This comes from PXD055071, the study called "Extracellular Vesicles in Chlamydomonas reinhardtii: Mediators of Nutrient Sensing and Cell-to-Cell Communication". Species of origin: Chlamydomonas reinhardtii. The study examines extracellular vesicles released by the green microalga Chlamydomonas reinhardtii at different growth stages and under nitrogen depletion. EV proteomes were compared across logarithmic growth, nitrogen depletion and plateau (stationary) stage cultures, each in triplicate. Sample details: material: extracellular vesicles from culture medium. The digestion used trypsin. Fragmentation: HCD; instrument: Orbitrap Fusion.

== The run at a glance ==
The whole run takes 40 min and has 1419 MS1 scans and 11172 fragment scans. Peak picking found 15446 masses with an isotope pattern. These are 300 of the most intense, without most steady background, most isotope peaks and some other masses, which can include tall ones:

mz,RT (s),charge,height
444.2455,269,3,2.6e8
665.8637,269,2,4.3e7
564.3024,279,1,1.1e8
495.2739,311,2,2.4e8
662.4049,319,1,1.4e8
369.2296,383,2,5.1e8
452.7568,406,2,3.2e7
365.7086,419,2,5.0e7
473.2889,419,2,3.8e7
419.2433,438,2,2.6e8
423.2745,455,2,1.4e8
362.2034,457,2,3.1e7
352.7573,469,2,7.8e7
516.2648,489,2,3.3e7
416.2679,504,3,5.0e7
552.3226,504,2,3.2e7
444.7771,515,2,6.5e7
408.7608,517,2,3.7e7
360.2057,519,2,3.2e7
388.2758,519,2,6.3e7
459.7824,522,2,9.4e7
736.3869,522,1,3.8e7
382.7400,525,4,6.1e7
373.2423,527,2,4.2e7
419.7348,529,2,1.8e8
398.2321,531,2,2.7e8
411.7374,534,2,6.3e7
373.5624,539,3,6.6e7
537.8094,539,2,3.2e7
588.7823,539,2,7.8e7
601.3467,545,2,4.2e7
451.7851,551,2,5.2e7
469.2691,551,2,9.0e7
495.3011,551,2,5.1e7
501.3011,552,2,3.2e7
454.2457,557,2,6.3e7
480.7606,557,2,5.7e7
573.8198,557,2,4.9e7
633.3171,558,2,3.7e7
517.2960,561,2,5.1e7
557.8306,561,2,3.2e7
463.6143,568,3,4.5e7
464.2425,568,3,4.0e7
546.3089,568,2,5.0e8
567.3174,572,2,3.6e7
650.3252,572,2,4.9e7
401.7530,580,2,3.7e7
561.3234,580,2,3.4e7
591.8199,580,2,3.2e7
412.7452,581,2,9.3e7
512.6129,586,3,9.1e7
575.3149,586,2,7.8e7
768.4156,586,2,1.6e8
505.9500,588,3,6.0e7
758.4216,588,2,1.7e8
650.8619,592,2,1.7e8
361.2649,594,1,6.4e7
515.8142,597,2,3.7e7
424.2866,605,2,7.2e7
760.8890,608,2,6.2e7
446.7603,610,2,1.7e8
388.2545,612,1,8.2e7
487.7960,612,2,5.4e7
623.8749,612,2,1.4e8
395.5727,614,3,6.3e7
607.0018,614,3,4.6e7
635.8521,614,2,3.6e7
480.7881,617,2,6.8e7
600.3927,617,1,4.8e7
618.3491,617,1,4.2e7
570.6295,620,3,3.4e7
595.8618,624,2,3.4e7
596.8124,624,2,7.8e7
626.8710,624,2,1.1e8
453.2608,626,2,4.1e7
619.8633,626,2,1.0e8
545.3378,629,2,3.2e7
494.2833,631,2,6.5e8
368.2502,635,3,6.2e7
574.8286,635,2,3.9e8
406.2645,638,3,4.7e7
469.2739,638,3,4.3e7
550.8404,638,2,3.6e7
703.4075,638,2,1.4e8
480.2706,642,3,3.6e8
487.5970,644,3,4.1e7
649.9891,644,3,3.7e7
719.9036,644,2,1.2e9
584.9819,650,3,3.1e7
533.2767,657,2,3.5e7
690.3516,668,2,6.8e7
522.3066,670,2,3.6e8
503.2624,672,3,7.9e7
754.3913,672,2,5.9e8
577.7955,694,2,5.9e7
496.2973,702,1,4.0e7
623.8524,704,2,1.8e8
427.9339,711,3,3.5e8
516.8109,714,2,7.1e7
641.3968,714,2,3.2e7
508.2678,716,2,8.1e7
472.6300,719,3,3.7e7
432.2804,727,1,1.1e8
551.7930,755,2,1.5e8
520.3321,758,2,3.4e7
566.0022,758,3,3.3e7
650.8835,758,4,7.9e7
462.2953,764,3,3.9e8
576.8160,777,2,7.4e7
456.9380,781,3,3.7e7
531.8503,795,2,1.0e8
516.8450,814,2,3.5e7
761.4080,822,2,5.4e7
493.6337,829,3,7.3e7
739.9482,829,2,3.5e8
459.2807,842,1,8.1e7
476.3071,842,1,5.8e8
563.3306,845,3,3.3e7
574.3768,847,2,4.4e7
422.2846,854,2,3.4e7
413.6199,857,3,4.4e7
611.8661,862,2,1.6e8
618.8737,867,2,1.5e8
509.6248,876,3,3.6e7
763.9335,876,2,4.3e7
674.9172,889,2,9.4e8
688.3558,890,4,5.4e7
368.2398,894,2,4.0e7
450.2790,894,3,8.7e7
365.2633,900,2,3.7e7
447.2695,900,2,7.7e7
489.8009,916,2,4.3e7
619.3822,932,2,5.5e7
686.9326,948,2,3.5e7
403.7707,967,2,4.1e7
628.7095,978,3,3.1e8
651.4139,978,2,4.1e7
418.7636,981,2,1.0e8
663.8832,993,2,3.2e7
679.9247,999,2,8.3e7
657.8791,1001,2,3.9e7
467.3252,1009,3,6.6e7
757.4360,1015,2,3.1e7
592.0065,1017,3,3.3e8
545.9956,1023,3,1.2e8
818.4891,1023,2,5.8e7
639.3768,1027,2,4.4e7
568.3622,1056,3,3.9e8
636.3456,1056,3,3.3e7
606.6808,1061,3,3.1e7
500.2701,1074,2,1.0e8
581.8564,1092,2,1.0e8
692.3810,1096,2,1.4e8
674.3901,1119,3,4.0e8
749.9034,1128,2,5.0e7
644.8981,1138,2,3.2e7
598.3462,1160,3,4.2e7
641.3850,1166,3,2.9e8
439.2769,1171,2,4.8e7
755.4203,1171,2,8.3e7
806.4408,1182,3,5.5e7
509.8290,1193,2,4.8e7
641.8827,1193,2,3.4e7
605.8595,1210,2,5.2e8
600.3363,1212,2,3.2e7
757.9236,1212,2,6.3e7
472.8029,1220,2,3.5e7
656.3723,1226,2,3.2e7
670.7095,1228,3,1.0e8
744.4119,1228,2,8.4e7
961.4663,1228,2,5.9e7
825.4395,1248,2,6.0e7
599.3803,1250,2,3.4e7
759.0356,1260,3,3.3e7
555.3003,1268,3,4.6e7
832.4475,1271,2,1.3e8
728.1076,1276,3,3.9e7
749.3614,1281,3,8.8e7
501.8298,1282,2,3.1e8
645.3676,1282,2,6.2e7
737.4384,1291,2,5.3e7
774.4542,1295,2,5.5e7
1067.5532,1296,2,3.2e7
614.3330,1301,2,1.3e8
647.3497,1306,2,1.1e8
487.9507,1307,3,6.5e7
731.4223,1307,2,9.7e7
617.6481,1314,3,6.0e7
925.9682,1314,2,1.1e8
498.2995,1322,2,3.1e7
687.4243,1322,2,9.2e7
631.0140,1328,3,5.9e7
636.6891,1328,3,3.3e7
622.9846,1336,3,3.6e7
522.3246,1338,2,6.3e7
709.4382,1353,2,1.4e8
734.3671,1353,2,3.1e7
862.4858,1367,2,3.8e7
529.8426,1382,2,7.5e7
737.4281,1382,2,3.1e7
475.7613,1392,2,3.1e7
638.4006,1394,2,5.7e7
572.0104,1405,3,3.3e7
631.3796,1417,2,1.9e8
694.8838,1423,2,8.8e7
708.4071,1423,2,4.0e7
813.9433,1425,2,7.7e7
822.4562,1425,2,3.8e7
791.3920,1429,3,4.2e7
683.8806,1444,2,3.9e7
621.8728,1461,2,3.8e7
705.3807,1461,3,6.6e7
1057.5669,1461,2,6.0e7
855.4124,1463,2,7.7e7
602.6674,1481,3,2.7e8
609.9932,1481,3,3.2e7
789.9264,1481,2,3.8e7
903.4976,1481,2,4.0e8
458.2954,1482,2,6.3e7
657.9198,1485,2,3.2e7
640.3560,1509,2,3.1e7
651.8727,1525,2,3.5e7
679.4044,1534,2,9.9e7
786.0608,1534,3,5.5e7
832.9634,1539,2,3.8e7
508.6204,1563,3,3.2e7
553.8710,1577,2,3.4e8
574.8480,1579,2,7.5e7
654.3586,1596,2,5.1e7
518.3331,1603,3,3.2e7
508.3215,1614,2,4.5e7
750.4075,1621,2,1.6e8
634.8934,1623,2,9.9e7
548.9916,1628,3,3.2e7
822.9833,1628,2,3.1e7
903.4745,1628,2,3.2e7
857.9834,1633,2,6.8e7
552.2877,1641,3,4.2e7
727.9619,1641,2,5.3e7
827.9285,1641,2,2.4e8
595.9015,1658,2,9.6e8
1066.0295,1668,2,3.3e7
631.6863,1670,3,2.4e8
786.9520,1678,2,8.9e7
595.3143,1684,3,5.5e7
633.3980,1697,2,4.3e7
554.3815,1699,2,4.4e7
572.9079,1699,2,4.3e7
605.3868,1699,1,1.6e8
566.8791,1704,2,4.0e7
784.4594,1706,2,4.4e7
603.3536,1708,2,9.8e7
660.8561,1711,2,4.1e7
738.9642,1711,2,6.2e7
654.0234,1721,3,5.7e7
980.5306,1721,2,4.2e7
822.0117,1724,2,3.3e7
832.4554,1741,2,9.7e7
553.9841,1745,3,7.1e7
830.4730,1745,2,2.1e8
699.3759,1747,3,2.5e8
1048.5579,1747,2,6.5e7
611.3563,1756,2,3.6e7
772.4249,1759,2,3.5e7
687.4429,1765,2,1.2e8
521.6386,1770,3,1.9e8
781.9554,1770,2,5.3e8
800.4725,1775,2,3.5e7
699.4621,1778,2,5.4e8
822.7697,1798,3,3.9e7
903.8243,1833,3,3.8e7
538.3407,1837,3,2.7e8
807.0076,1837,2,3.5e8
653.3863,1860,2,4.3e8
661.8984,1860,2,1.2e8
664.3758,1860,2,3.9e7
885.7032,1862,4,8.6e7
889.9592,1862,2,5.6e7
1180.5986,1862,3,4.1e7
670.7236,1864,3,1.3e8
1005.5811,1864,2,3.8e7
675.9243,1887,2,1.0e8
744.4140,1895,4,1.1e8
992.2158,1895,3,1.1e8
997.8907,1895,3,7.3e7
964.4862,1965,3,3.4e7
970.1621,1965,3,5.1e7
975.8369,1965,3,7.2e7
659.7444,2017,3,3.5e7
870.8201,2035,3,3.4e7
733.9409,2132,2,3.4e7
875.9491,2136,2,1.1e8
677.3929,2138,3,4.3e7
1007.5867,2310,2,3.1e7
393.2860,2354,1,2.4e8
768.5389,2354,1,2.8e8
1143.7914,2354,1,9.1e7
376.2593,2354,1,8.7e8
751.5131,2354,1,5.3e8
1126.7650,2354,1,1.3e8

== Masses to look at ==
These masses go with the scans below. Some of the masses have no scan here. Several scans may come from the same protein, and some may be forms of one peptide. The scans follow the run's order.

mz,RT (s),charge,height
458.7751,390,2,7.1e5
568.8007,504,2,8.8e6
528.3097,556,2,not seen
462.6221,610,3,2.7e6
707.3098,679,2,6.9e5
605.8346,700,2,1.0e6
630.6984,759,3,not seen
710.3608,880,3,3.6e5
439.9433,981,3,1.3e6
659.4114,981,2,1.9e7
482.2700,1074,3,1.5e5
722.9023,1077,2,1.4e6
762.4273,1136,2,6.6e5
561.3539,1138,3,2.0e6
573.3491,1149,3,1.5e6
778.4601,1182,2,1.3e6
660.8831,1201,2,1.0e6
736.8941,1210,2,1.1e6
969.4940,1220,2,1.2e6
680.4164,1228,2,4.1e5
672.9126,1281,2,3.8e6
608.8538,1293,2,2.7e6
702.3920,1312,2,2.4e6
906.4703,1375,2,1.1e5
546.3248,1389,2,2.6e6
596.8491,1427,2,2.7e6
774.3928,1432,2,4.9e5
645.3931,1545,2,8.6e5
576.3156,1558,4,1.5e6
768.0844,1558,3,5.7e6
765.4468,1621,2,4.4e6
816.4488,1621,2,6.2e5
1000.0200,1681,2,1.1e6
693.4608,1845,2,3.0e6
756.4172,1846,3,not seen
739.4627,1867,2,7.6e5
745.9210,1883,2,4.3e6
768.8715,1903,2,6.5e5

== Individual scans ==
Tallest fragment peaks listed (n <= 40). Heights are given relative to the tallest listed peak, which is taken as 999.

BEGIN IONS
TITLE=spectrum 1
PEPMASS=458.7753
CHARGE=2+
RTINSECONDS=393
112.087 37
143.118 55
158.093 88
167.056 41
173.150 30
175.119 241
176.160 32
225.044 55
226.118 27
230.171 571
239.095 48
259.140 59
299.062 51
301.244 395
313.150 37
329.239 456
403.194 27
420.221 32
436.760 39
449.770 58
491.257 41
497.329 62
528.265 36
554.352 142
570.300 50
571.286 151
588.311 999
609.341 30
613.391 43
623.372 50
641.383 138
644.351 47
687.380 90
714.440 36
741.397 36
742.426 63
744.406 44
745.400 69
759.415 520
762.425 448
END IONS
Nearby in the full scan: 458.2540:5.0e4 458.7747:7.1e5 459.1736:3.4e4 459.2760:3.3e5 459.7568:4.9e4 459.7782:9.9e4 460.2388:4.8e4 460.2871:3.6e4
Annotation: 175.119 (y1 +R); 420.221 (y4 +GST); 491.257 (y5 +A); 588.311 (y6 +P); 329.239 (b1 +(tmt)-V); 497.329 (b3 +PA); 554.352 (b4 +G); 641.383 (b5 +S); 742.426 (b6 +T); 158.093 (y1-NH3); 259.140 (y2-NH3); 403.194 (y4-NH3); 570.300 (y6-H2O); 571.286 (y6-NH3); 623.372 (b5-H2O); 301.244 (a1); 613.391 (a5); 714.440 (a6); 449.770 (parent-H2O²⁺); 226.118 (internal-PAG); 313.150 (internal-PAGS); 112.087 (imm. R-NH3); 230.171 (whole tag)
Assignment: (tmt)-VPAGSTR
Certainty: 99%
Other possibilities: -

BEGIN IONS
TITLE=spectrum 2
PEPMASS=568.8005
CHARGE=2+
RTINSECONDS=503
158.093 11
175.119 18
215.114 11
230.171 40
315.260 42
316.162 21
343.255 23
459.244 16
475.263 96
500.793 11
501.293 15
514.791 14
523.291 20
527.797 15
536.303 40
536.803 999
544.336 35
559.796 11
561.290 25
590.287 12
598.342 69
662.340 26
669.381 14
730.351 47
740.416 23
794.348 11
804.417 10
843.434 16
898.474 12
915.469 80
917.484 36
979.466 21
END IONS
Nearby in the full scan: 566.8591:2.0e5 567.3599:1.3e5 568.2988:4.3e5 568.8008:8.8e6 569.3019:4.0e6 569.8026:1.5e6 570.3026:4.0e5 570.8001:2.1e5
Annotation: 175.119 (y1 +R); 475.263 (y5); 590.287 (y6 +D); 794.348 (y8 +GM(ox)); 343.255 (b1 +(tmt)-I); 662.340 (b4 +GM(ox)D); 804.417 (b6 +AA); 158.093 (y1-NH3); 215.114 (y2-NH3); 316.162 (y3-NH3); 730.351 (y8-CH4SO); 598.342 (b4-CH4SO); 669.381 (b5-CH4SO); 740.416 (b6-CH4SO); 315.260 (a1); 536.803 (parent-CH4SO²⁺); 559.796 (parent-H2O²⁺); 230.171 (whole tag)
Assignment: (tmt)-IGM(ox)DAATGR
Certainty: 99%
Other possibilities: -

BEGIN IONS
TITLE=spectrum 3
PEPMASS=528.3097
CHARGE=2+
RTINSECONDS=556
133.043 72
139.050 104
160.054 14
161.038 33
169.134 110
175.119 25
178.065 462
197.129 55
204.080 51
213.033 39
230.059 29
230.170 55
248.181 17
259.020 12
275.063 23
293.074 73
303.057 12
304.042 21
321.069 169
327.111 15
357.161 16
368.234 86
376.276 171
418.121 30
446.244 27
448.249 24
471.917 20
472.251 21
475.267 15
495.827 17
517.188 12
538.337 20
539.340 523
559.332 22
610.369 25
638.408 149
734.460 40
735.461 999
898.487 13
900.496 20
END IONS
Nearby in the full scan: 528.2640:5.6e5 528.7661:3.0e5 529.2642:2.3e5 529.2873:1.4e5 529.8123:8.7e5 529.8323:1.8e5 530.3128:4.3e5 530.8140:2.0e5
Annotation: 175.119 (y1 +R); 610.369 (y5); 446.244 (b2 +(tmt)-TD); 559.332 (b3 +L); 230.170 (whole tag)
Assignment: (tmt)-TDLPPQR
Certainty: 85%
Other possibilities: other - 15%

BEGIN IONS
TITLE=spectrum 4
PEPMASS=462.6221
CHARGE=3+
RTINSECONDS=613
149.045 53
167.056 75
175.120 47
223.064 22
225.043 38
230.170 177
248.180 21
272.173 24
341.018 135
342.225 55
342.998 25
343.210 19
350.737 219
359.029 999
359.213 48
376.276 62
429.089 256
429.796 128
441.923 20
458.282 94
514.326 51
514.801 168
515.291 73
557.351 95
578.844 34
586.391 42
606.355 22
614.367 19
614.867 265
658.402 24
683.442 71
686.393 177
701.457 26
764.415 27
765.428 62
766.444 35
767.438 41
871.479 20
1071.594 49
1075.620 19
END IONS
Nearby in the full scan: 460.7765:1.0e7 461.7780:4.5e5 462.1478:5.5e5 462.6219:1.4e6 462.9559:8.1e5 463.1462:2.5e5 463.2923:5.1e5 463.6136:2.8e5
Annotation: 376.276 (y1 +K(tmt)); 350.737 (y4²⁺ +PAR); 514.326 (y7²⁺ +VVE); 359.213 (b1 +(tmt)-E); 458.282 (b2 +V); 557.351 (b3 +V); 686.393 (b4 +E); 586.391 (y3-NH3); 683.442 (y4-NH3); 342.225 (y4-NH3²⁺); 658.402 (a4); 230.170 (whole tag)
Assignment: (tmt)-EVVEPARK(tmt)
Certainty: 99%
Other possibilities: -

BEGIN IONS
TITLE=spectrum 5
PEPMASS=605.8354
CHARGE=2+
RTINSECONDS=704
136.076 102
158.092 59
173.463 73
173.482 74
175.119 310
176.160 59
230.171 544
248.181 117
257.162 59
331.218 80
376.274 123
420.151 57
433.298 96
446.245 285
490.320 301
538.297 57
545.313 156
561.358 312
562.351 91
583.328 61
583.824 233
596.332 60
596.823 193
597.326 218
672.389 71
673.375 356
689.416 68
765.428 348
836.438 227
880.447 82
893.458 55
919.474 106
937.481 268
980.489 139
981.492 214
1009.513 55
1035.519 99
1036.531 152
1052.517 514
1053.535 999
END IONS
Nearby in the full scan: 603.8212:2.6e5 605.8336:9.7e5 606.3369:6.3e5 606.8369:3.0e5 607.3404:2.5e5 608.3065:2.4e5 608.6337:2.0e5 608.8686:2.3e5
Annotation: 175.119 (y1 +R); 538.297 (y4 +YTV); 765.428 (y6 +VQ); 880.447 (y7 +D); 331.218 (b1 +(tmt)-T); 446.245 (b2 +D); 545.313 (b3 +V); 673.375 (b4 +Q); 836.438 (b5 +Y); 937.481 (b6 +T); 158.092 (y1-NH3); 257.162 (y2-NH3); 919.474 (b6-H2O); 596.823 (parent-H2O²⁺); 597.326 (parent-NH3²⁺); 136.076 (imm. Y); 230.171 (whole tag)
Assignment: (tmt)-TDVQYTVR
Certainty: 99%
Other possibilities: -

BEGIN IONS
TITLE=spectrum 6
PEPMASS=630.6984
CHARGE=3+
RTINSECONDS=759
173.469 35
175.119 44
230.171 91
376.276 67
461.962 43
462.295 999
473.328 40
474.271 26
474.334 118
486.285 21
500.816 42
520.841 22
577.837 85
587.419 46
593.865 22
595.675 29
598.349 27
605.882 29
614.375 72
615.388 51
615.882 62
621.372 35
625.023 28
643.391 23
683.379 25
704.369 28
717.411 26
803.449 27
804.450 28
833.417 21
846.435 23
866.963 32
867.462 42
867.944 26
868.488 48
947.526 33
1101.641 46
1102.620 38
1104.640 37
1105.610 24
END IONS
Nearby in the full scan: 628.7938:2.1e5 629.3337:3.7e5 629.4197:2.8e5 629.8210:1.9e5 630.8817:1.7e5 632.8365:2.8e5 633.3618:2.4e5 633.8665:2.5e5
Annotation: 175.119 (y1 +R); 704.369 (y6); 833.417 (y7 +E); 587.419 (b1 +(tmt)-K(tmt)); 593.865 (b7²⁺); 643.391 (b8²⁺ +V); 625.023 (parent-NH3³⁺); 230.171 (whole tag)
Assignment: (tmt)-K(tmt)GSNLVEVQQSSR
Certainty: 90%
Other possibilities: -

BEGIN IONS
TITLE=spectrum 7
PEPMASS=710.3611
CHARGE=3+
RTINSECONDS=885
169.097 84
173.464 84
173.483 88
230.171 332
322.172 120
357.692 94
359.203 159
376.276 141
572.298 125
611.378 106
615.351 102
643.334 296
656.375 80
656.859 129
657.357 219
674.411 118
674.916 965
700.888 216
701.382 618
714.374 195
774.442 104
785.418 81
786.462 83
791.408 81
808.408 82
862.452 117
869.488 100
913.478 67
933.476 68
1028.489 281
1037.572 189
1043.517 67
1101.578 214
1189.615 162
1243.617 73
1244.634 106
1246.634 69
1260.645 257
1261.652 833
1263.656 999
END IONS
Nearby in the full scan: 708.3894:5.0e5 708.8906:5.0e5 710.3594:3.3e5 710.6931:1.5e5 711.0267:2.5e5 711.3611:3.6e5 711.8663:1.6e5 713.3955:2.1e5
Annotation: 359.203 (y3 +PSR); 791.408 (y7); 862.452 (y8 +A); 933.476 (y9 +A); 1101.578 (y11 +PA); 572.298 (b6); 643.334 (b7 +A); 714.374 (b8 +A); 785.418 (b9 +A); 913.478 (b11 +GA); 1028.489 (b12 +D); 869.488 (y9-CH4SO); 1037.572 (y11-CH4SO); 230.171 (whole tag)
Assignment: (tmt)-GGGGGGAAAGADPAAATM(ox)LAPSR
Certainty: 90%
Other possibilities: -

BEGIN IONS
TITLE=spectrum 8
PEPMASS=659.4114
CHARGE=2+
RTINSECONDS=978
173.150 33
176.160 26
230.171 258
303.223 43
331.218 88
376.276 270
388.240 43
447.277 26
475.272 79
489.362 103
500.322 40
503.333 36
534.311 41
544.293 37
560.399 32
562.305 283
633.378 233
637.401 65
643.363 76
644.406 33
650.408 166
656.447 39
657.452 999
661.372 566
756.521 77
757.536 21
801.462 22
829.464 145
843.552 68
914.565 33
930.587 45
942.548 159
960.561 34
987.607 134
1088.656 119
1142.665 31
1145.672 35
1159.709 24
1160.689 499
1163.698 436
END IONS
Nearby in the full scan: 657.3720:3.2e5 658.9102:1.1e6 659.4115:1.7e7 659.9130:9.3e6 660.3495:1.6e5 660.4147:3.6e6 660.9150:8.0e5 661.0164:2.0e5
Annotation: 376.276 (y1 +K(tmt)); 489.362 (y2 +I); 560.399 (y3 +A); 657.452 (y4 +P); 756.521 (y5 +V); 843.552 (y6 +S); 930.587 (y7 +S); 987.607 (y8 +G); 331.218 (b1 +(tmt)-T); 388.240 (b2 +G); 475.272 (b3 +S); 562.305 (b4 +S); 661.372 (b5 +V); 829.464 (b7 +PA); 942.548 (b8 +I); 544.293 (b4-H2O); 643.363 (b5-H2O); 303.223 (a1); 447.277 (a3); 534.311 (a4); 633.378 (a5); 650.408 (parent-H2O²⁺); 230.171 (whole tag)
Assignment: (tmt)-TGSSVPAIK(tmt)
Certainty: 99%
Other possibilities: -

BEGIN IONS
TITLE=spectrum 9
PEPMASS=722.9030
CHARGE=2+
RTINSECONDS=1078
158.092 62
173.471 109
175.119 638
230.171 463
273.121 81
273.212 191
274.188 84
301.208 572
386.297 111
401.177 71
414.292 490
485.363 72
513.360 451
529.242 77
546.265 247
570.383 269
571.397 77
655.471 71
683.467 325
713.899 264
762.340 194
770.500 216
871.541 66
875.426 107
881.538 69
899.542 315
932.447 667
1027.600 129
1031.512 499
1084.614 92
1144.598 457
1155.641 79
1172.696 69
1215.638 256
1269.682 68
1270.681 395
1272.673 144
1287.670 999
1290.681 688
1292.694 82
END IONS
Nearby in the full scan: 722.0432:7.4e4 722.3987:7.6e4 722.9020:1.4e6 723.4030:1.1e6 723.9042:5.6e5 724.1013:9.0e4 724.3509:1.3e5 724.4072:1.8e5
Annotation: 175.119 (y1 +R); 546.265 (y5); 762.340 (y7 +SE); 875.426 (y8 +L); 932.447 (y9 +G); 1031.512 (y10 +V); 1144.598 (y11 +L); 301.208 (b1 +(tmt)-A); 414.292 (b2 +L); 513.360 (b3 +V); 570.383 (b4 +G); 683.467 (b5 +L); 770.500 (b6 +S); 899.542 (b7 +E); 1027.600 (b8 +Q); 1084.614 (b9 +G); 1270.681 (b11 +AD); 158.092 (y1-NH3); 273.121 (y2-NH3); 401.177 (y4-NH3); 529.242 (y5-NH3); 881.538 (b7-H2O); 273.212 (a1); 386.297 (a2); 485.363 (a3); 655.471 (a5); 871.541 (a7); 713.899 (parent-H2O²⁺); 230.171 (whole tag)
Assignment: (tmt)-ALVGLSEQGADR
Certainty: 99%
Other possibilities: -

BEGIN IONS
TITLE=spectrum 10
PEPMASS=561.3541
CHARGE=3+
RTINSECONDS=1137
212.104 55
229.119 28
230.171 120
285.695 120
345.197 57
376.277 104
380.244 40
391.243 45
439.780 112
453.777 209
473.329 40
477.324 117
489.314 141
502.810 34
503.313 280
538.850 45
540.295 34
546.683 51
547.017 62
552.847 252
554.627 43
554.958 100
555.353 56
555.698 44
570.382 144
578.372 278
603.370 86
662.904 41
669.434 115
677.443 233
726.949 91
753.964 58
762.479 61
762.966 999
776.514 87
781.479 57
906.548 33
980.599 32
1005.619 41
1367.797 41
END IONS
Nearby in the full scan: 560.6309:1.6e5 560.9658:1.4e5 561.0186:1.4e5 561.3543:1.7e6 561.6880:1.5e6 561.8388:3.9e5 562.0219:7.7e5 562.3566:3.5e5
Annotation: 376.277 (y1 +K(tmt)); 477.324 (y2 +T); 578.372 (y3 +T); 677.443 (y4 +V); 776.514 (y5 +V); 980.599 (y7 +GF); 669.434 (y8²⁺ +K(tmt)); 345.197 (b1 +(tmt)-D); 380.244 (b3²⁺ +K(tmt)G); 906.548 (b4 +F); 453.777 (b4²⁺); 1005.619 (b5 +V); 503.313 (b5²⁺); 552.847 (b6²⁺ +V); 603.370 (b7²⁺ +T); 555.353 (parent-H2O³⁺); 230.171 (whole tag)
Assignment: (tmt)-DK(tmt)GFVVTTK(tmt)
Certainty: 99%
Other possibilities: -

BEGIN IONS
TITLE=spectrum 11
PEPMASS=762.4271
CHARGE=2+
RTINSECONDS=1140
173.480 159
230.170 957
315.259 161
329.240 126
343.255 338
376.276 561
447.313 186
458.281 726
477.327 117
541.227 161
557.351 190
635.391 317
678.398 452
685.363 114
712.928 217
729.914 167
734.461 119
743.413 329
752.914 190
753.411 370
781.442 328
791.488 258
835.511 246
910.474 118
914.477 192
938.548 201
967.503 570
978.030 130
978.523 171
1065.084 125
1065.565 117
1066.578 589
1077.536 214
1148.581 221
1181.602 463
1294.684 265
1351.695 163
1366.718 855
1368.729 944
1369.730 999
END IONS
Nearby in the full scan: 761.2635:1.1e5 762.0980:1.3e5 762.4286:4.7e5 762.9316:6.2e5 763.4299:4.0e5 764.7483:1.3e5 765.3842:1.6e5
Annotation: 376.276 (y1 +K(tmt)); 447.313 (y2 +A); 781.442 (y5 +GNY); 967.503 (y7 +GE); 1066.578 (y8 +V); 1181.602 (y9 +D); 343.255 (b1 +(tmt)-L); 458.281 (b2 +D); 557.351 (b3 +V); 743.413 (b5 +GE); 914.477 (b7 +GN); 1077.536 (b8 +Y); 1148.581 (b9 +A); 315.259 (a1); 230.170 (whole tag)
Assignment: (tmt)-LDVGEGNYAK(tmt)
Certainty: 99%
Other possibilities: -

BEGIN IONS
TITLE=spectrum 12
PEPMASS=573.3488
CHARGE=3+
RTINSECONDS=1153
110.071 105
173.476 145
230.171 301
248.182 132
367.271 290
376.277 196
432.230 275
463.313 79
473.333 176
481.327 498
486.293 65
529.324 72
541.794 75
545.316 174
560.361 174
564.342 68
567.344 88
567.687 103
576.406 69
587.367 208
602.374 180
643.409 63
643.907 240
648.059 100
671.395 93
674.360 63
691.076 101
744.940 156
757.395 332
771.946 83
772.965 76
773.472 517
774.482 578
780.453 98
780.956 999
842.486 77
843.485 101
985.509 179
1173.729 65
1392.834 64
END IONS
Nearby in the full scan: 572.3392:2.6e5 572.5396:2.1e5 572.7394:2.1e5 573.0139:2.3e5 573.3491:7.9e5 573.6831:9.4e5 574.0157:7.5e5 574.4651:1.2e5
Annotation: 376.277 (y1 +K(tmt)); 367.271 (y2²⁺ +K(tmt)); 481.327 (y4²⁺ +ID); 1173.729 (y6 +PD); 587.367 (y6²⁺); 643.907 (y7²⁺ +I); 432.230 (b2 +(tmt)-SD); 545.316 (b3 +I); 757.395 (b5 +PD); 985.509 (b7 +ID); 567.344 (parent-H2O³⁺); 230.171 (whole tag)
Assignment: (tmt)-SDIPDIDK(tmt)K(tmt)
Certainty: 99%
Other possibilities: -

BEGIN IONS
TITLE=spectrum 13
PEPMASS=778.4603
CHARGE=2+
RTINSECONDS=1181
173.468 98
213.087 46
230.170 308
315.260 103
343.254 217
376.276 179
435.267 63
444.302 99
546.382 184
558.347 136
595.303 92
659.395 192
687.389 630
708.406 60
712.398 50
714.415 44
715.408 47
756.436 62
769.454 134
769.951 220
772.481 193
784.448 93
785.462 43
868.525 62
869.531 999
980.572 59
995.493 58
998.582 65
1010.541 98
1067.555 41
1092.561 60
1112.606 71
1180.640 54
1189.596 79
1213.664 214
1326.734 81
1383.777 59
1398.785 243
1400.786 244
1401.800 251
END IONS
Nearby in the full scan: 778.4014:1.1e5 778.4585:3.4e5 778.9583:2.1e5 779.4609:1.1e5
Annotation: 376.276 (y1 +K(tmt)); 546.382 (y3 +GL); 772.481 (y5 +PE); 869.531 (y6 +P); 435.267 (y6²⁺); 998.582 (y7 +E); 1112.606 (y8 +N); 1213.664 (y9 +T); 343.254 (b1 +(tmt)-L); 444.302 (b2 +T); 558.347 (b3 +N); 687.389 (b4 +E); 784.448 (b5 +P); 1010.541 (b7 +PE); 1067.555 (b8 +G); 1180.640 (b9 +L); 980.572 (y7-H2O); 315.260 (a1); 659.395 (a4); 769.454 (parent-H2O²⁺); 769.951 (parent-NH3²⁺); 230.170 (whole tag)
Assignment: (tmt)-LTNEPPEGLK(tmt)
Certainty: 99%
Other possibilities: -

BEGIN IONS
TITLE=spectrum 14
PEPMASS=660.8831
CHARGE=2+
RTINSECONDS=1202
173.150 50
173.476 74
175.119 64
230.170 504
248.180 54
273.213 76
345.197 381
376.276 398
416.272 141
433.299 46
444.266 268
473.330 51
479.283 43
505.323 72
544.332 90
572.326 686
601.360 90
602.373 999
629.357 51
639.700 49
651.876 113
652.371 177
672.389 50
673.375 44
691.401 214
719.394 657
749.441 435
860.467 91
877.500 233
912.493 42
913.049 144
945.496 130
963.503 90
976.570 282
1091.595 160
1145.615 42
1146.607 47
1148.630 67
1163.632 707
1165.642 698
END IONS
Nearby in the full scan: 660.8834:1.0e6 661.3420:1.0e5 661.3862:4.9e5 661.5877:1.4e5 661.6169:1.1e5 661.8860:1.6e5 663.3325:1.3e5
Annotation: 376.276 (y1 +K(tmt)); 505.323 (y2 +E); 602.373 (y3 +P); 749.441 (y4 +F); 877.500 (y5 +Q); 976.570 (y6 +V); 345.197 (b1 +(tmt)-D); 444.266 (b2 +V); 572.326 (b3 +Q); 719.394 (b4 +F); 945.496 (b6 +PE); 860.467 (y5-NH3); 416.272 (a2); 544.332 (a3); 691.401 (a4); 651.876 (parent-H2O²⁺); 652.371 (parent-NH3²⁺); 230.170 (whole tag)
Assignment: (tmt)-DVQFPEK(tmt)
Certainty: 99%
Other possibilities: -

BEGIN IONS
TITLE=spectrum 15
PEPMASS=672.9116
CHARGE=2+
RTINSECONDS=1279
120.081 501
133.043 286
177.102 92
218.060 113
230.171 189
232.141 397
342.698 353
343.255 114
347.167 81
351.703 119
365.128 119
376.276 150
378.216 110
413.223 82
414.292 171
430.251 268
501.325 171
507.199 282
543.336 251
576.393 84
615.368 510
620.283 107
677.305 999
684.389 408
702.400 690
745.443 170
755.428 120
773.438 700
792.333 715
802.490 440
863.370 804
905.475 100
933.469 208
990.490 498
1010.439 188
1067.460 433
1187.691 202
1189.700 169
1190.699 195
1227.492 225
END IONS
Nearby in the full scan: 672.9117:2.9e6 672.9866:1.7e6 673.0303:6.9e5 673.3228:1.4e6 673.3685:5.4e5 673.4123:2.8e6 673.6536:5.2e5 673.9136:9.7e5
Annotation: 376.276 (y1 +K(tmt)); 576.393 (y3 +SL); 802.490 (y5 +PE); 430.251 (b2 +(tmt)-AE); 543.336 (b3 +L); 230.171 (whole tag)
Assignment: (tmt)-AELPESLK(tmt)
Certainty: 90%
Other possibilities: -

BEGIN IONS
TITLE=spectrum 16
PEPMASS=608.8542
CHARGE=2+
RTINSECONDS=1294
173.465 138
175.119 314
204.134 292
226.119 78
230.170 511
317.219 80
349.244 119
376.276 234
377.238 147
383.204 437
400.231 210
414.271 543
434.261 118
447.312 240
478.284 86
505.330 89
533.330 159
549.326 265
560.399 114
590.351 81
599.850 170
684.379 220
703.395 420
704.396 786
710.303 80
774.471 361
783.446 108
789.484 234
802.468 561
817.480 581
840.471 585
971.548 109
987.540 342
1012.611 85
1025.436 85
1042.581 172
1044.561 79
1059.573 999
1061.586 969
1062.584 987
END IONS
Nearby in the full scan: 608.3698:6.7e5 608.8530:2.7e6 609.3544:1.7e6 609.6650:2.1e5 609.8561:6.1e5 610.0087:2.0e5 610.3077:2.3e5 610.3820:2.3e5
Annotation: 175.119 (y1 +R); 400.231 (y4 +PGA); 684.379 (y7 +GNL); 783.446 (y8 +V); 840.471 (y9 +G); 377.238 (b1 +(tmt)-F); 434.261 (b2 +G); 533.330 (b3 +V); 590.351 (b4 +G); 704.396 (b5 +N); 817.480 (b6 +L); 971.548 (b8 +PG); 1042.581 (b9 +A); 383.204 (y4-NH3); 349.244 (a1); 505.330 (a3); 789.484 (a6); 599.850 (parent-H2O²⁺); 226.119 (internal-PGA); 230.170 (whole tag)
Assignment: (tmt)-FGVGNLPGAR
Certainty: 99%
Other possibilities: -

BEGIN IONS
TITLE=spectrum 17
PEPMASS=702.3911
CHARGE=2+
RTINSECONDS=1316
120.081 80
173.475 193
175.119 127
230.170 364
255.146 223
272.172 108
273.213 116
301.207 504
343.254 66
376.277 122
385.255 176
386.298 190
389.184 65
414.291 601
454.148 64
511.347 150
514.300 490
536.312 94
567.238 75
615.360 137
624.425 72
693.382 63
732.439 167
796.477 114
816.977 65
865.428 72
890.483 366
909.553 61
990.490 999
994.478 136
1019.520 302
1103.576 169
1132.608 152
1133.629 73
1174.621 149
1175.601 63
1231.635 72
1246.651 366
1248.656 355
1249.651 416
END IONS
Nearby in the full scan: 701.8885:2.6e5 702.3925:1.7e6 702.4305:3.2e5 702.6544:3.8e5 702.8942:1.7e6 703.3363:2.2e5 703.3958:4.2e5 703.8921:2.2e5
Annotation: 175.119 (y1 +R); 272.172 (y2 +P); 385.255 (y3 +L); 514.300 (y4 +E); 990.490 (y8); 1103.576 (y9 +I); 301.207 (b1 +(tmt)-A); 414.291 (b2 +I); 511.347 (b3 +P); 890.483 (b6 +TYD); 1019.520 (b7 +E); 1132.608 (b8 +L); 255.146 (y2-NH3); 273.213 (a1); 386.298 (a2); 693.382 (parent-H2O²⁺); 230.170 (whole tag)
Assignment: (tmt)-AIPTYDELPR
Certainty: 99%
Other possibilities: -

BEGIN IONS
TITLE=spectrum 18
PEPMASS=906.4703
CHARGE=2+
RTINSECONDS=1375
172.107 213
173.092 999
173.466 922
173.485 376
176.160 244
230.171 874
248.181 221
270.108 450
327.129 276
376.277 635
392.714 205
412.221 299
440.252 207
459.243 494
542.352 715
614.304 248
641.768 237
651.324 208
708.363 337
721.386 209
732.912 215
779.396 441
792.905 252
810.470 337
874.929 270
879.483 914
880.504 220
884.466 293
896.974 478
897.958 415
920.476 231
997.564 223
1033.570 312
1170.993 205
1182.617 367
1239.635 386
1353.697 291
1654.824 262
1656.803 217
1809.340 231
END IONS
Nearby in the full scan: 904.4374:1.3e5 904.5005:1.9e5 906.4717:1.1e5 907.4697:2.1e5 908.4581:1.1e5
Annotation: 376.277 (y1 +K(tmt)); 651.324 (y3 +C(cam)D); 708.363 (y4 +G); 779.396 (y5 +A); 1353.697 (y11); 459.243 (b2 +(tmt)-ND); 920.476 (b7); 1033.570 (b8 +L); 897.958 (parent-NH3²⁺); 230.171 (whole tag)
Assignment: (tmt)-NDGSGIFLAGC(cam)DK(tmt)
Certainty: 99%
Other possibilities: -

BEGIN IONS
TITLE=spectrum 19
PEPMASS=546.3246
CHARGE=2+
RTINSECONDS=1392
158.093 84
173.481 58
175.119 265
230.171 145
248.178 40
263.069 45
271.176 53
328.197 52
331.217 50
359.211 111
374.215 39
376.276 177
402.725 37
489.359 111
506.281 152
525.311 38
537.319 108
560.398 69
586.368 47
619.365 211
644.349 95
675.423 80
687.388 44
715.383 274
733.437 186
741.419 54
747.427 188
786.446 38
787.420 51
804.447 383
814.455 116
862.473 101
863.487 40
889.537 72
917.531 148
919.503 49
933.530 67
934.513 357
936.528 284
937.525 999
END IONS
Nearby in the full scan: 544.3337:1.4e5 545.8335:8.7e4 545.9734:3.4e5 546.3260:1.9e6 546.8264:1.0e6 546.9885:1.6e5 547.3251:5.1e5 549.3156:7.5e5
Annotation: 175.119 (y1 +R); 586.368 (y5); 733.437 (y6 +F); 359.211 (b1 +(tmt)-E); 506.281 (b2 +F); 619.365 (b3 +L); 747.427 (b4 +Q); 804.447 (b5 +G); 917.531 (b6 +L); 158.093 (y1-NH3); 271.176 (y2-NH3); 328.197 (y3-NH3); 787.420 (b5-NH3); 331.217 (a1); 889.537 (a6); 537.319 (parent-H2O²⁺); 230.171 (whole tag)
Assignment: (tmt)-EFLQGLR
Certainty: 99%
Other possibilities: -

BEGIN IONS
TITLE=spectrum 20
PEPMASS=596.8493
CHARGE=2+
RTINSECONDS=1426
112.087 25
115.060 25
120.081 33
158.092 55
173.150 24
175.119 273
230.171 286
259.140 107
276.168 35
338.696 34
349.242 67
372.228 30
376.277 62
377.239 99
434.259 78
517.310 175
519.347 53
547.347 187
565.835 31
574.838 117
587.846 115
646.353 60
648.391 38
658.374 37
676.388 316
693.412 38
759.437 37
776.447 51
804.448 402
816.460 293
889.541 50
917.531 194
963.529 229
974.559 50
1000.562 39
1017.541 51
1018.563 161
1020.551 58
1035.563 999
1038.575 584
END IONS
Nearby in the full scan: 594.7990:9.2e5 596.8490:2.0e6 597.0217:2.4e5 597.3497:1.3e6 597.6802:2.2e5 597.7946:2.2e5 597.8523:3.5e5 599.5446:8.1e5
Annotation: 175.119 (y1 +R); 276.168 (y2 +T); 517.310 (y4 +QL); 646.353 (y5 +E); 759.437 (y6 +I); 816.460 (y7 +G); 377.239 (b1 +(tmt)-F); 434.259 (b2 +G); 547.347 (b3 +I); 676.388 (b4 +E); 804.448 (b5 +Q); 917.531 (b6 +L); 158.092 (y1-NH3); 259.140 (y2-NH3); 372.228 (y3-NH3); 658.374 (b4-H2O); 1000.562 (b7-H2O); 349.242 (a1); 519.347 (a3); 648.391 (a4); 776.447 (a5); 889.541 (a6); 587.846 (parent-H2O²⁺); 112.087 (imm. R-NH3); 120.081 (imm. F); 230.171 (whole tag)
Assignment: (tmt)-FGIEQLTR
Certainty: 99%
Other possibilities: -

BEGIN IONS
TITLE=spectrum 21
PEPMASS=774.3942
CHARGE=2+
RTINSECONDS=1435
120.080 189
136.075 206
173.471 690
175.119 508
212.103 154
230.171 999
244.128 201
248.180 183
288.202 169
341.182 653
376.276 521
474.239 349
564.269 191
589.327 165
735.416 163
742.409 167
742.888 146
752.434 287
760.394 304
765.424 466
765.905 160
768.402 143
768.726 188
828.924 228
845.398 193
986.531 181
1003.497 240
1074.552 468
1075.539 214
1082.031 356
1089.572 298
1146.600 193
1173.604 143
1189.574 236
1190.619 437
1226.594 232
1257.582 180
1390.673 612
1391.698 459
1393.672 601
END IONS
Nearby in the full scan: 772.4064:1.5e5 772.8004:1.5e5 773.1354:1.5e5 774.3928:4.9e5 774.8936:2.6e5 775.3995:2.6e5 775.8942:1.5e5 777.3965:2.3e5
Annotation: 175.119 (y1 +R); 1074.552 (y10); 1189.574 (y11 +D); 474.239 (b2 +(tmt)-ED); 845.398 (b6); 1226.594 (b10); 120.080 (imm. F); 230.171 (whole tag)
Assignment: (tmt)-EDAGWGPNAVFR
Certainty: 99%
Other possibilities: -

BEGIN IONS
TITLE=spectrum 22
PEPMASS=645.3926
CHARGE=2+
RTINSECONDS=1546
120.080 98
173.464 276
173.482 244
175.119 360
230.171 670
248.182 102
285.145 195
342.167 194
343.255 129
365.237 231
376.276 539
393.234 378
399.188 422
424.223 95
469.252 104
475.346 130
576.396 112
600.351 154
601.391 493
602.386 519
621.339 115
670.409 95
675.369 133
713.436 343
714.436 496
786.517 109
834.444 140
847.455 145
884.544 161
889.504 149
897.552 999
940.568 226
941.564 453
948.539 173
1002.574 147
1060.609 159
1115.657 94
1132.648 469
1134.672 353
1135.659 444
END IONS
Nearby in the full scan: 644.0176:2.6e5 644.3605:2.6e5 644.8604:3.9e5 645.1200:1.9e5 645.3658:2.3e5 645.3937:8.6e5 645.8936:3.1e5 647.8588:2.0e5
Annotation: 175.119 (y1 +R); 365.237 (y6²⁺); 897.552 (y8 +PA); 393.234 (b1 +(tmt)-Y); 675.369 (b4 +PAN); 889.504 (b6 +IT); 1002.574 (b7 +L); 1115.657 (b8 +L); 230.171 (whole tag)
Assignment: (tmt)-YPANITLLR
Certainty: 98%
Other possibilities: -

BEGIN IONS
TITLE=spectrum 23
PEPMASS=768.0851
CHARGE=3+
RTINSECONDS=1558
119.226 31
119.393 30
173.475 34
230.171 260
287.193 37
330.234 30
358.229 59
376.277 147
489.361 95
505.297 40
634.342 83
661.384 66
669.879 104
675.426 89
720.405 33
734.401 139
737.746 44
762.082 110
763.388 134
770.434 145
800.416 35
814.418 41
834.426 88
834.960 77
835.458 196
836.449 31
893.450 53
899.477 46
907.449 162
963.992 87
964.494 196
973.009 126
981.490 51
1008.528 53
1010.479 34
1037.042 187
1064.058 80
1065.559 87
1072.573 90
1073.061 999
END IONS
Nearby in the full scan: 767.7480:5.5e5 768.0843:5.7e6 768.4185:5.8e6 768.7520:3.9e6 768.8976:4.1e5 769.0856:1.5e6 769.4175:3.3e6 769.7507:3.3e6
Annotation: 376.277 (y1 +K(tmt)); 489.361 (y2 +I); 675.426 (y4 +GE); 835.458 (y5 +C(cam)); 964.494 (y6 +E); 661.384 (y7²⁺ +K(tmt)); 770.434 (y9²⁺ +AF); 834.960 (y10²⁺ +E); 899.477 (y11²⁺ +E); 973.009 (y12²⁺ +F); 1008.528 (y13²⁺ +A); 287.193 (b1 +(tmt)-G); 358.229 (b2 +A); 505.297 (b3 +F); 634.342 (b4 +E); 763.388 (b5 +E); 834.426 (b6 +A); 981.490 (b7 +F); 669.879 (b8²⁺ +K(tmt)); 734.401 (b9²⁺ +E); 814.418 (b10²⁺ +C(cam)); 907.449 (b12²⁺ +GE); 963.992 (b13²⁺ +I); 330.234 (a2); 762.082 (parent-H2O³⁺); 230.171 (whole tag)
Assignment: (tmt)-GAFEEAFK(tmt)EC(cam)GEIK(tmt)
Certainty: 99%
Other possibilities: -

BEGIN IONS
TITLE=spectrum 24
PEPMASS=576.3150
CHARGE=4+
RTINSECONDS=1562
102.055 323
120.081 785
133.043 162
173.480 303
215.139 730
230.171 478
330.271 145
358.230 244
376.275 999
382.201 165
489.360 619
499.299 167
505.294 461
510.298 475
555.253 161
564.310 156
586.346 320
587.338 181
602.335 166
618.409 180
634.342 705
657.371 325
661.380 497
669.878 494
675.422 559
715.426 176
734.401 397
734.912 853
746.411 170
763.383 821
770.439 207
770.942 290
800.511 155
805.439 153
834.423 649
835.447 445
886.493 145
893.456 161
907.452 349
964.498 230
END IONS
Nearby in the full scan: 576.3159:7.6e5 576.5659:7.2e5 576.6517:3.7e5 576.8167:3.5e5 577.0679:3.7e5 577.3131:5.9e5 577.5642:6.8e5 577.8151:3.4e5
The same neutral mass as scan 23, at another charge and at about the same time. Shared peaks include scan 23's b12²⁺, y1, y2, y4, y5, y6, y7²⁺ and y9²⁺.
Annotation: 376.275 (y1 +K(tmt)); 489.360 (y2 +I); 618.409 (y3 +E); 675.422 (y4 +G); 835.447 (y5 +C(cam)); 964.498 (y6 +E); 661.380 (y7²⁺ +K(tmt)); 734.912 (y8²⁺ +F); 770.439 (y9²⁺ +A); 358.230 (b2 +(tmt)-GA); 505.294 (b3 +F); 634.342 (b4 +E); 763.383 (b5 +E); 834.423 (b6 +A); 669.878 (b8²⁺ +FK(tmt)); 734.401 (b9²⁺ +E); 907.452 (b12²⁺ +C(cam)GE); 102.055 (imm. E); 120.081 (imm. F); 133.043 (imm. C(cam)); 230.171 (whole tag); 770.942 (y9²⁺ 13C)
Assignment: (tmt)-GAFEEAFK(tmt)EC(cam)GEIK(tmt)
Certainty: 99%
Other possibilities: -

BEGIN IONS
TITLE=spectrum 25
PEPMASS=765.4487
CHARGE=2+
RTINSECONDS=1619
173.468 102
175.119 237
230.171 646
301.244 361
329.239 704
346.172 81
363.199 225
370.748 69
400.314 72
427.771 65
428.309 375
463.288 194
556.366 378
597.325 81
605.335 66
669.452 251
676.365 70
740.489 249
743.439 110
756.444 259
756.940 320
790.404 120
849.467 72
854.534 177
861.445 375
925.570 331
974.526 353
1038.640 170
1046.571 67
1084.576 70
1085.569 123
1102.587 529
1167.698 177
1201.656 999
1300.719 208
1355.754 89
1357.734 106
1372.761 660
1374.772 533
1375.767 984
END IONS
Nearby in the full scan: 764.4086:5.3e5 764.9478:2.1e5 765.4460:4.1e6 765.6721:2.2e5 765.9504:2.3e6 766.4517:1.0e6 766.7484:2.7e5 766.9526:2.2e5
Annotation: 175.119 (y1 +R); 363.199 (y3 +TS); 676.365 (y6 +ALE); 790.404 (y7 +N); 861.445 (y8 +A); 974.526 (y9 +L); 1102.587 (y10 +Q); 1201.656 (y11 +V); 329.239 (b1 +(tmt)-V); 428.309 (b2 +V); 556.366 (b3 +Q); 669.452 (b4 +L); 740.489 (b5 +A); 854.534 (b6 +N); 925.570 (b7 +A); 1167.698 (b9 +LE); 346.172 (y3-NH3); 1084.576 (y10-H2O); 1085.569 (y10-NH3); 301.244 (a1); 400.314 (a2); 756.444 (parent-H2O²⁺); 756.940 (parent-NH3²⁺); 230.171 (whole tag)
Assignment: (tmt)-VVQLANALETSR
Certainty: 99%
Other possibilities: -

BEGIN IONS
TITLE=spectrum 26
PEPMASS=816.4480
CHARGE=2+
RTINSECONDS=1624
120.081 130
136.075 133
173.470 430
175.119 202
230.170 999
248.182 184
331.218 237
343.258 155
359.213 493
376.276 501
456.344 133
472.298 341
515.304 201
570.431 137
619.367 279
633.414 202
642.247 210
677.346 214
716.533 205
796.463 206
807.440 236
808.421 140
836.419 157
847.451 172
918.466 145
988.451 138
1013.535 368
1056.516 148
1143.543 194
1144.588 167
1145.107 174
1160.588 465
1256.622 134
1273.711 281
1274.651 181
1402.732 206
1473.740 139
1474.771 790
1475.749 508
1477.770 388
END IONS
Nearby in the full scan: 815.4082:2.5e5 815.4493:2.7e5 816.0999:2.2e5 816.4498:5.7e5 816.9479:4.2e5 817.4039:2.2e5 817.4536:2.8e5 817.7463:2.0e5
Annotation: 376.276 (y1 +K(tmt)); 633.414 (y4 +GSL); 1013.535 (y7 +GC(cam)Y); 1160.588 (y8 +F); 359.213 (b1 +(tmt)-E); 472.298 (b2 +I); 619.367 (b3 +F); 836.419 (b5 +GC(cam)); 1056.516 (b7 +YG); 1143.543 (b8 +S); 1256.622 (b9 +L); 331.218 (a1); 808.421 (a5); 807.440 (parent-H2O²⁺); 120.081 (imm. F); 136.075 (imm. Y); 230.170 (whole tag)
Assignment: (tmt)-EIFGC(cam)YGSLK(tmt)
Certainty: 99%
Other possibilities: -

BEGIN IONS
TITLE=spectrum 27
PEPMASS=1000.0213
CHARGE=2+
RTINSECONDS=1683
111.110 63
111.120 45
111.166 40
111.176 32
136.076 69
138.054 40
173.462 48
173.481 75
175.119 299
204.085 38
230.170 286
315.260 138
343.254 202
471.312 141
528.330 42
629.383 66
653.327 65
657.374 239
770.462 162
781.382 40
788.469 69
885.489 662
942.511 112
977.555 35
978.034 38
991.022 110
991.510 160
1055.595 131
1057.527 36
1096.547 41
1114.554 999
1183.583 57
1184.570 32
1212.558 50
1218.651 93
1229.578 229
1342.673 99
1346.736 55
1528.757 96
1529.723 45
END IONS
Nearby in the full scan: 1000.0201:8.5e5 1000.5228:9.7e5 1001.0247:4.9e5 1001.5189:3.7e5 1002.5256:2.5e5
Annotation: 175.119 (y1 +R); 653.327 (y5); 781.382 (y6 +Q); 1057.527 (y8 +LY); 1114.554 (y9 +G); 1229.578 (y10 +N(deam)); 1342.673 (y11 +L); 343.254 (b1 +(tmt)-L); 471.312 (b2 +Q); 528.330 (b3 +G); 657.374 (b4 +E); 770.462 (b5 +L); 885.489 (b6 +N(deam)); 942.511 (b7 +G); 1055.595 (b8 +L); 1218.651 (b9 +Y); 1346.736 (b10 +Q); 1096.547 (y9-H2O); 1212.558 (y10-NH3); 315.260 (a1); 629.383 (a4); 991.022 (parent-H2O²⁺); 991.510 (parent-NH3²⁺); 136.076 (imm. Y); 230.170 (whole tag)
Assignment: (tmt)-LQGELN(deam)GLYQSYLDR
Certainty: 99%
Other possibilities: -

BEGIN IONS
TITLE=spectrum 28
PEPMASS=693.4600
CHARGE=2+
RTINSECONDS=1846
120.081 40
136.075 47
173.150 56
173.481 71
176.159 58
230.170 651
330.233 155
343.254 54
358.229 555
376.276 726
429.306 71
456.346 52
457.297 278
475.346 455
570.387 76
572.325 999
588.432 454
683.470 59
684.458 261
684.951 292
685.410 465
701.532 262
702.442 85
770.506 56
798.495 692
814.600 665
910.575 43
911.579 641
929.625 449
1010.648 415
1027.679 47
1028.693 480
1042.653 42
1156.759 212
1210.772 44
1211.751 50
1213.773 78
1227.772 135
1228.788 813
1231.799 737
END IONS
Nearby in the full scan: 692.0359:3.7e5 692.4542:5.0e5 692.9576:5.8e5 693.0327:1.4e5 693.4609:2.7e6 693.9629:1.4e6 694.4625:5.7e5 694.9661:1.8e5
Annotation: 376.276 (y1 +K(tmt)); 475.346 (y2 +V); 588.432 (y3 +L); 814.600 (y5 +LL); 929.625 (y6 +D); 1028.693 (y7 +V); 358.229 (b1 +(tmt)-Q); 457.297 (b2 +V); 572.325 (b3 +D); 685.410 (b4 +L); 798.495 (b5 +L); 911.579 (b6 +L); 1010.648 (b7 +V); 330.233 (a1); 429.306 (a2); 684.458 (parent-H2O²⁺); 684.951 (parent-NH3²⁺); 230.170 (whole tag)
Assignment: (tmt)-QVDLLLVK(tmt)
Certainty: 99%
Other possibilities: -

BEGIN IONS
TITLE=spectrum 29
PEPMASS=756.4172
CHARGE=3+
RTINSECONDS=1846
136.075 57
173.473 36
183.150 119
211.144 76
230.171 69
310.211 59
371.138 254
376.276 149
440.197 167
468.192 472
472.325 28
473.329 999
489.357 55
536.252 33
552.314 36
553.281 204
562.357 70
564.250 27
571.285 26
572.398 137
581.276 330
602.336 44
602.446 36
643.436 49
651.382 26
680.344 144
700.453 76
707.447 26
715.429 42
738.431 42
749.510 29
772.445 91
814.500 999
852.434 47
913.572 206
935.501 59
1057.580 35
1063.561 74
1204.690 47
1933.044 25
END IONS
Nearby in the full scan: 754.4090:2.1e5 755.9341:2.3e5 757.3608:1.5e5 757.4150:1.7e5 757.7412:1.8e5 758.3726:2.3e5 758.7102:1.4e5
Annotation: 376.276 (y1 +K(tmt)); 489.357 (y2 +L); 602.446 (y3 +L); 749.510 (y4 +F); 1204.690 (y8); 602.336 (b4); 715.429 (b5 +L); 772.445 (b6 +G); 935.501 (b7 +Y); 1063.561 (b8 +Q); 472.325 (y2-NH3); 136.075 (imm. Y); 230.171 (whole tag)
Assignment: (tmt)-AATELGYQPDDQFLLK(tmt)
Certainty: 90%
Other possibilities: -

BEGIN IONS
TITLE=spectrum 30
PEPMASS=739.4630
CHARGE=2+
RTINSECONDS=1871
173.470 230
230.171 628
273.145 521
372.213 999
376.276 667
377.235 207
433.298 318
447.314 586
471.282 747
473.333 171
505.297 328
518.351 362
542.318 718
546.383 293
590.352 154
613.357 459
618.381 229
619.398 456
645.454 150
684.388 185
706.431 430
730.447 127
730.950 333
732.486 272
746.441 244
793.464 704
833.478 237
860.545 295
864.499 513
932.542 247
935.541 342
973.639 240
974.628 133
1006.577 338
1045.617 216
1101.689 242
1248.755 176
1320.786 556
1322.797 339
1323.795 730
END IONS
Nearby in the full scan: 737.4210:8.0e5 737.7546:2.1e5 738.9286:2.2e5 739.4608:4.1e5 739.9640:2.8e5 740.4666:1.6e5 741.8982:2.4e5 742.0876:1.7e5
Annotation: 376.276 (y1 +K(tmt)); 433.298 (y2 +G); 546.383 (y3 +L); 645.454 (y4 +V); 732.486 (y5 +S); 860.545 (y6 +Q); 973.639 (y7 +L); 1101.689 (y8 +Q); 377.235 (b1 +(tmt)-F); 505.297 (b2 +Q); 618.381 (b3 +L); 746.441 (b4 +Q); 833.478 (b5 +S); 932.542 (b6 +V); 1045.617 (b7 +L); 730.447 (parent-H2O²⁺); 730.950 (parent-NH3²⁺); 230.171 (whole tag)
Assignment: (tmt)-FQLQSVLGK(tmt)
Certainty: 99%
Other possibilities: -

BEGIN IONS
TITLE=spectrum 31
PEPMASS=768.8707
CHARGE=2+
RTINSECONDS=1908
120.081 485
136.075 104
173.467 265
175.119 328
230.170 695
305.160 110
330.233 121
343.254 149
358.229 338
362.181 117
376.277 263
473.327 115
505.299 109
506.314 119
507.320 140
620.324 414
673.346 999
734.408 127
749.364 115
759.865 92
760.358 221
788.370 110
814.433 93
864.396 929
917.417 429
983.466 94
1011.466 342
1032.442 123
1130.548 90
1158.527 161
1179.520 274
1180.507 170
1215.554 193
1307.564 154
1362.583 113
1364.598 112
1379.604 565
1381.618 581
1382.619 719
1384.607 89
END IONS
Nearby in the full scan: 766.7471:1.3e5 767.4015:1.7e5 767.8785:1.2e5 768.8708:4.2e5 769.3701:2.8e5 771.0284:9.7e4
Annotation: 175.119 (y1 +R); 673.346 (y5); 788.370 (y6 +D); 917.417 (y7 +E); 1032.442 (y8 +D); 1179.520 (y9 +F); 358.229 (b1 +(tmt)-Q); 505.299 (b2 +F); 620.324 (b3 +D); 749.364 (b4 +E); 864.396 (b5 +D); 1011.466 (b6 +F); 1158.527 (b7 +F); 1215.554 (b8 +G); 305.160 (y2-NH3); 362.181 (y3-NH3); 330.233 (a1); 983.466 (a6); 759.865 (parent-H2O²⁺); 760.358 (parent-NH3²⁺); 120.081 (imm. F); 230.170 (whole tag)
Assignment: (tmt)-QFDEDFFGFR
Certainty: 99%
Other possibilities: -

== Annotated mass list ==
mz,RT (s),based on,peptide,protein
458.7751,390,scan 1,(tmt)-VPAGSTR,ACT domain-containing protein (A0A2K3E8D8)
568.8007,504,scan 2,(tmt)-IGM(ox)DAATGR,RRM domain-containing protein (A0A2K3DNK6)
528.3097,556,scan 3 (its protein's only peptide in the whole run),(tmt)-TDLPPQR,IFT27 (rests on one peptide)
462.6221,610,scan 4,(tmt)-EVVEPARK(tmt),Uncharacterized protein (A8IW47)
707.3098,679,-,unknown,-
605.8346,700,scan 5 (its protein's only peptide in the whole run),(tmt)-TDVQYTVR,TOG domain-containing protein (A0A2K3E5R0) (rests on one peptide)
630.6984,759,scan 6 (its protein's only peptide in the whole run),(tmt)-K(tmt)GSNLVEVQQSSR,K Homology domain-containing protein (A8J3F8) (rests on one peptide)
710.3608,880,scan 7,(tmt)-GGGGGGAAAGADPAAATM(ox)LAPSR,non-specific serine/threonine protein kinase (A0A2K3DIS2)
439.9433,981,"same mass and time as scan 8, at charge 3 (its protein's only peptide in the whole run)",(tmt)-TGSSVPAIK(tmt),Uncharacterized protein (A8HRZ0) (rests on one peptide)
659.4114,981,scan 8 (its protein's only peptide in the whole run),(tmt)-TGSSVPAIK(tmt),Uncharacterized protein (A8HRZ0) (rests on one peptide)
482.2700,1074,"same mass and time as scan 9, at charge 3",(tmt)-ALVGLSEQGADR,Argonaute-like protein (A0A2K3CW87)
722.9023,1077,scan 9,(tmt)-ALVGLSEQGADR,Argonaute-like protein (A0A2K3CW87)
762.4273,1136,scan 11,(tmt)-LDVGEGNYAK(tmt),ODA4
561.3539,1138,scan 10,(tmt)-DK(tmt)GFVVTTK(tmt),Argonaute-like protein (A0A2K3CW87)
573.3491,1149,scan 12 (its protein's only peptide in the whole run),(tmt)-SDIPDIDK(tmt)K(tmt),Autophagy-related protein (A8JB85) (rests on one peptide)
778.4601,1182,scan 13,(tmt)-LTNEPPEGLK(tmt),a variant or close relative of ODA4
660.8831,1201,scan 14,(tmt)-DVQFPEK(tmt),ODA4
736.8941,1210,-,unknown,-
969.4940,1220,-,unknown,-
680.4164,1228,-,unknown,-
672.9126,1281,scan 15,(tmt)-AELPESLK(tmt),ODA4 (or a close relative)
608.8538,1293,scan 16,(tmt)-FGVGNLPGAR,ODA4
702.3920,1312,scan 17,(tmt)-AIPTYDELPR,ODA4
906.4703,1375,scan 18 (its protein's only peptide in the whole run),(tmt)-NDGSGIFLAGC(cam)DK(tmt),Uncharacterized protein (A8J980) (rests on one peptide)
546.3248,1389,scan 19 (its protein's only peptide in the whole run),(tmt)-EFLQGLR,GSA (rests on one peptide)
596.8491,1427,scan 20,(tmt)-FGIEQLTR,ACT domain-containing protein (A0A2K3E8D8)
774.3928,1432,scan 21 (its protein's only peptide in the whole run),(tmt)-EDAGWGPNAVFR,EZY10 (rests on one peptide)
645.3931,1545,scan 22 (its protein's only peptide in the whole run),(tmt)-YPANITLLR,Serine/threonine-protein phosphatase (A8IMP0) (rests on one peptide)
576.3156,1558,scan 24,(tmt)-GAFEEAFK(tmt)EC(cam)GEIK(tmt),RRM domain-containing protein (A0A2K3DNK6)
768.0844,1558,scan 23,(tmt)-GAFEEAFK(tmt)EC(cam)GEIK(tmt),RRM domain-containing protein (A0A2K3DNK6)
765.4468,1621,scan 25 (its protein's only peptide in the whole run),(tmt)-VVQLANALETSR,Eukaryotic translation initiation factor 3 subunit K (A8JHW7) (rests on one peptide)
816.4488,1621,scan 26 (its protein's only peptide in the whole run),(tmt)-EIFGC(cam)YGSLK(tmt),RRM domain-containing protein (A0A2K3DWM9) (rests on one peptide)
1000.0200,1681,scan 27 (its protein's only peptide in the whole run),(tmt)-LQGELN(deam)GLYQSYLDR,Uncharacterized protein (A0A2K3CQB1) (rests on one peptide)
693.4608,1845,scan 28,(tmt)-QVDLLLVK(tmt),Uncharacterized protein (A8IW47)
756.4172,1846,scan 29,(tmt)-AATELGYQPDDQFLLK(tmt),ODA4
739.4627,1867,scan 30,(tmt)-FQLQSVLGK(tmt),non-specific serine/threonine protein kinase (A0A2K3DIS2)
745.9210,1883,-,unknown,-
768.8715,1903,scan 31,(tmt)-QFDEDFFGFR,ODA4

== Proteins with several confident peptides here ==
- Scans 1 and 20: 2 peptides of ACT domain-containing protein (CHLRE_01g055453v5, A0A2K3E8D8). These scans cover residues 167-173 and 216-223 of its 492 residues.
- Scans 2, 23 and 24: 2 peptides of RRM domain-containing protein (CHLRE_06g275100v5, A0A2K3DNK6). These scans cover residues 278-286 and 363-376 of its 519 residues.
- Scans 4 and 28: 2 peptides of Uncharacterized protein (CHLRE_17g734500v5, A8IW47). These scans cover residues 136-151 of its 232 residues.
- Scans 7 and 30: 2 peptides of non-specific serine/threonine protein kinase (CHLRE_07g317300v5, A0A2K3DIS2). These scans cover residues 10-18 and 330-352 of its 770 residues.
- Scans 9 and 10: 2 peptides of Argonaute-like protein (CHLRE_16g689647v5, A0A2K3CW87). These scans cover residues 276-284 and 432-443 of its 1053 residues.
- Scans 11, 13, 14, 15, 16, 17, 29 and 31: 8 peptides of Dynein beta chain, flagellar outer arm (ODA4, Q39565) or of its close relatives.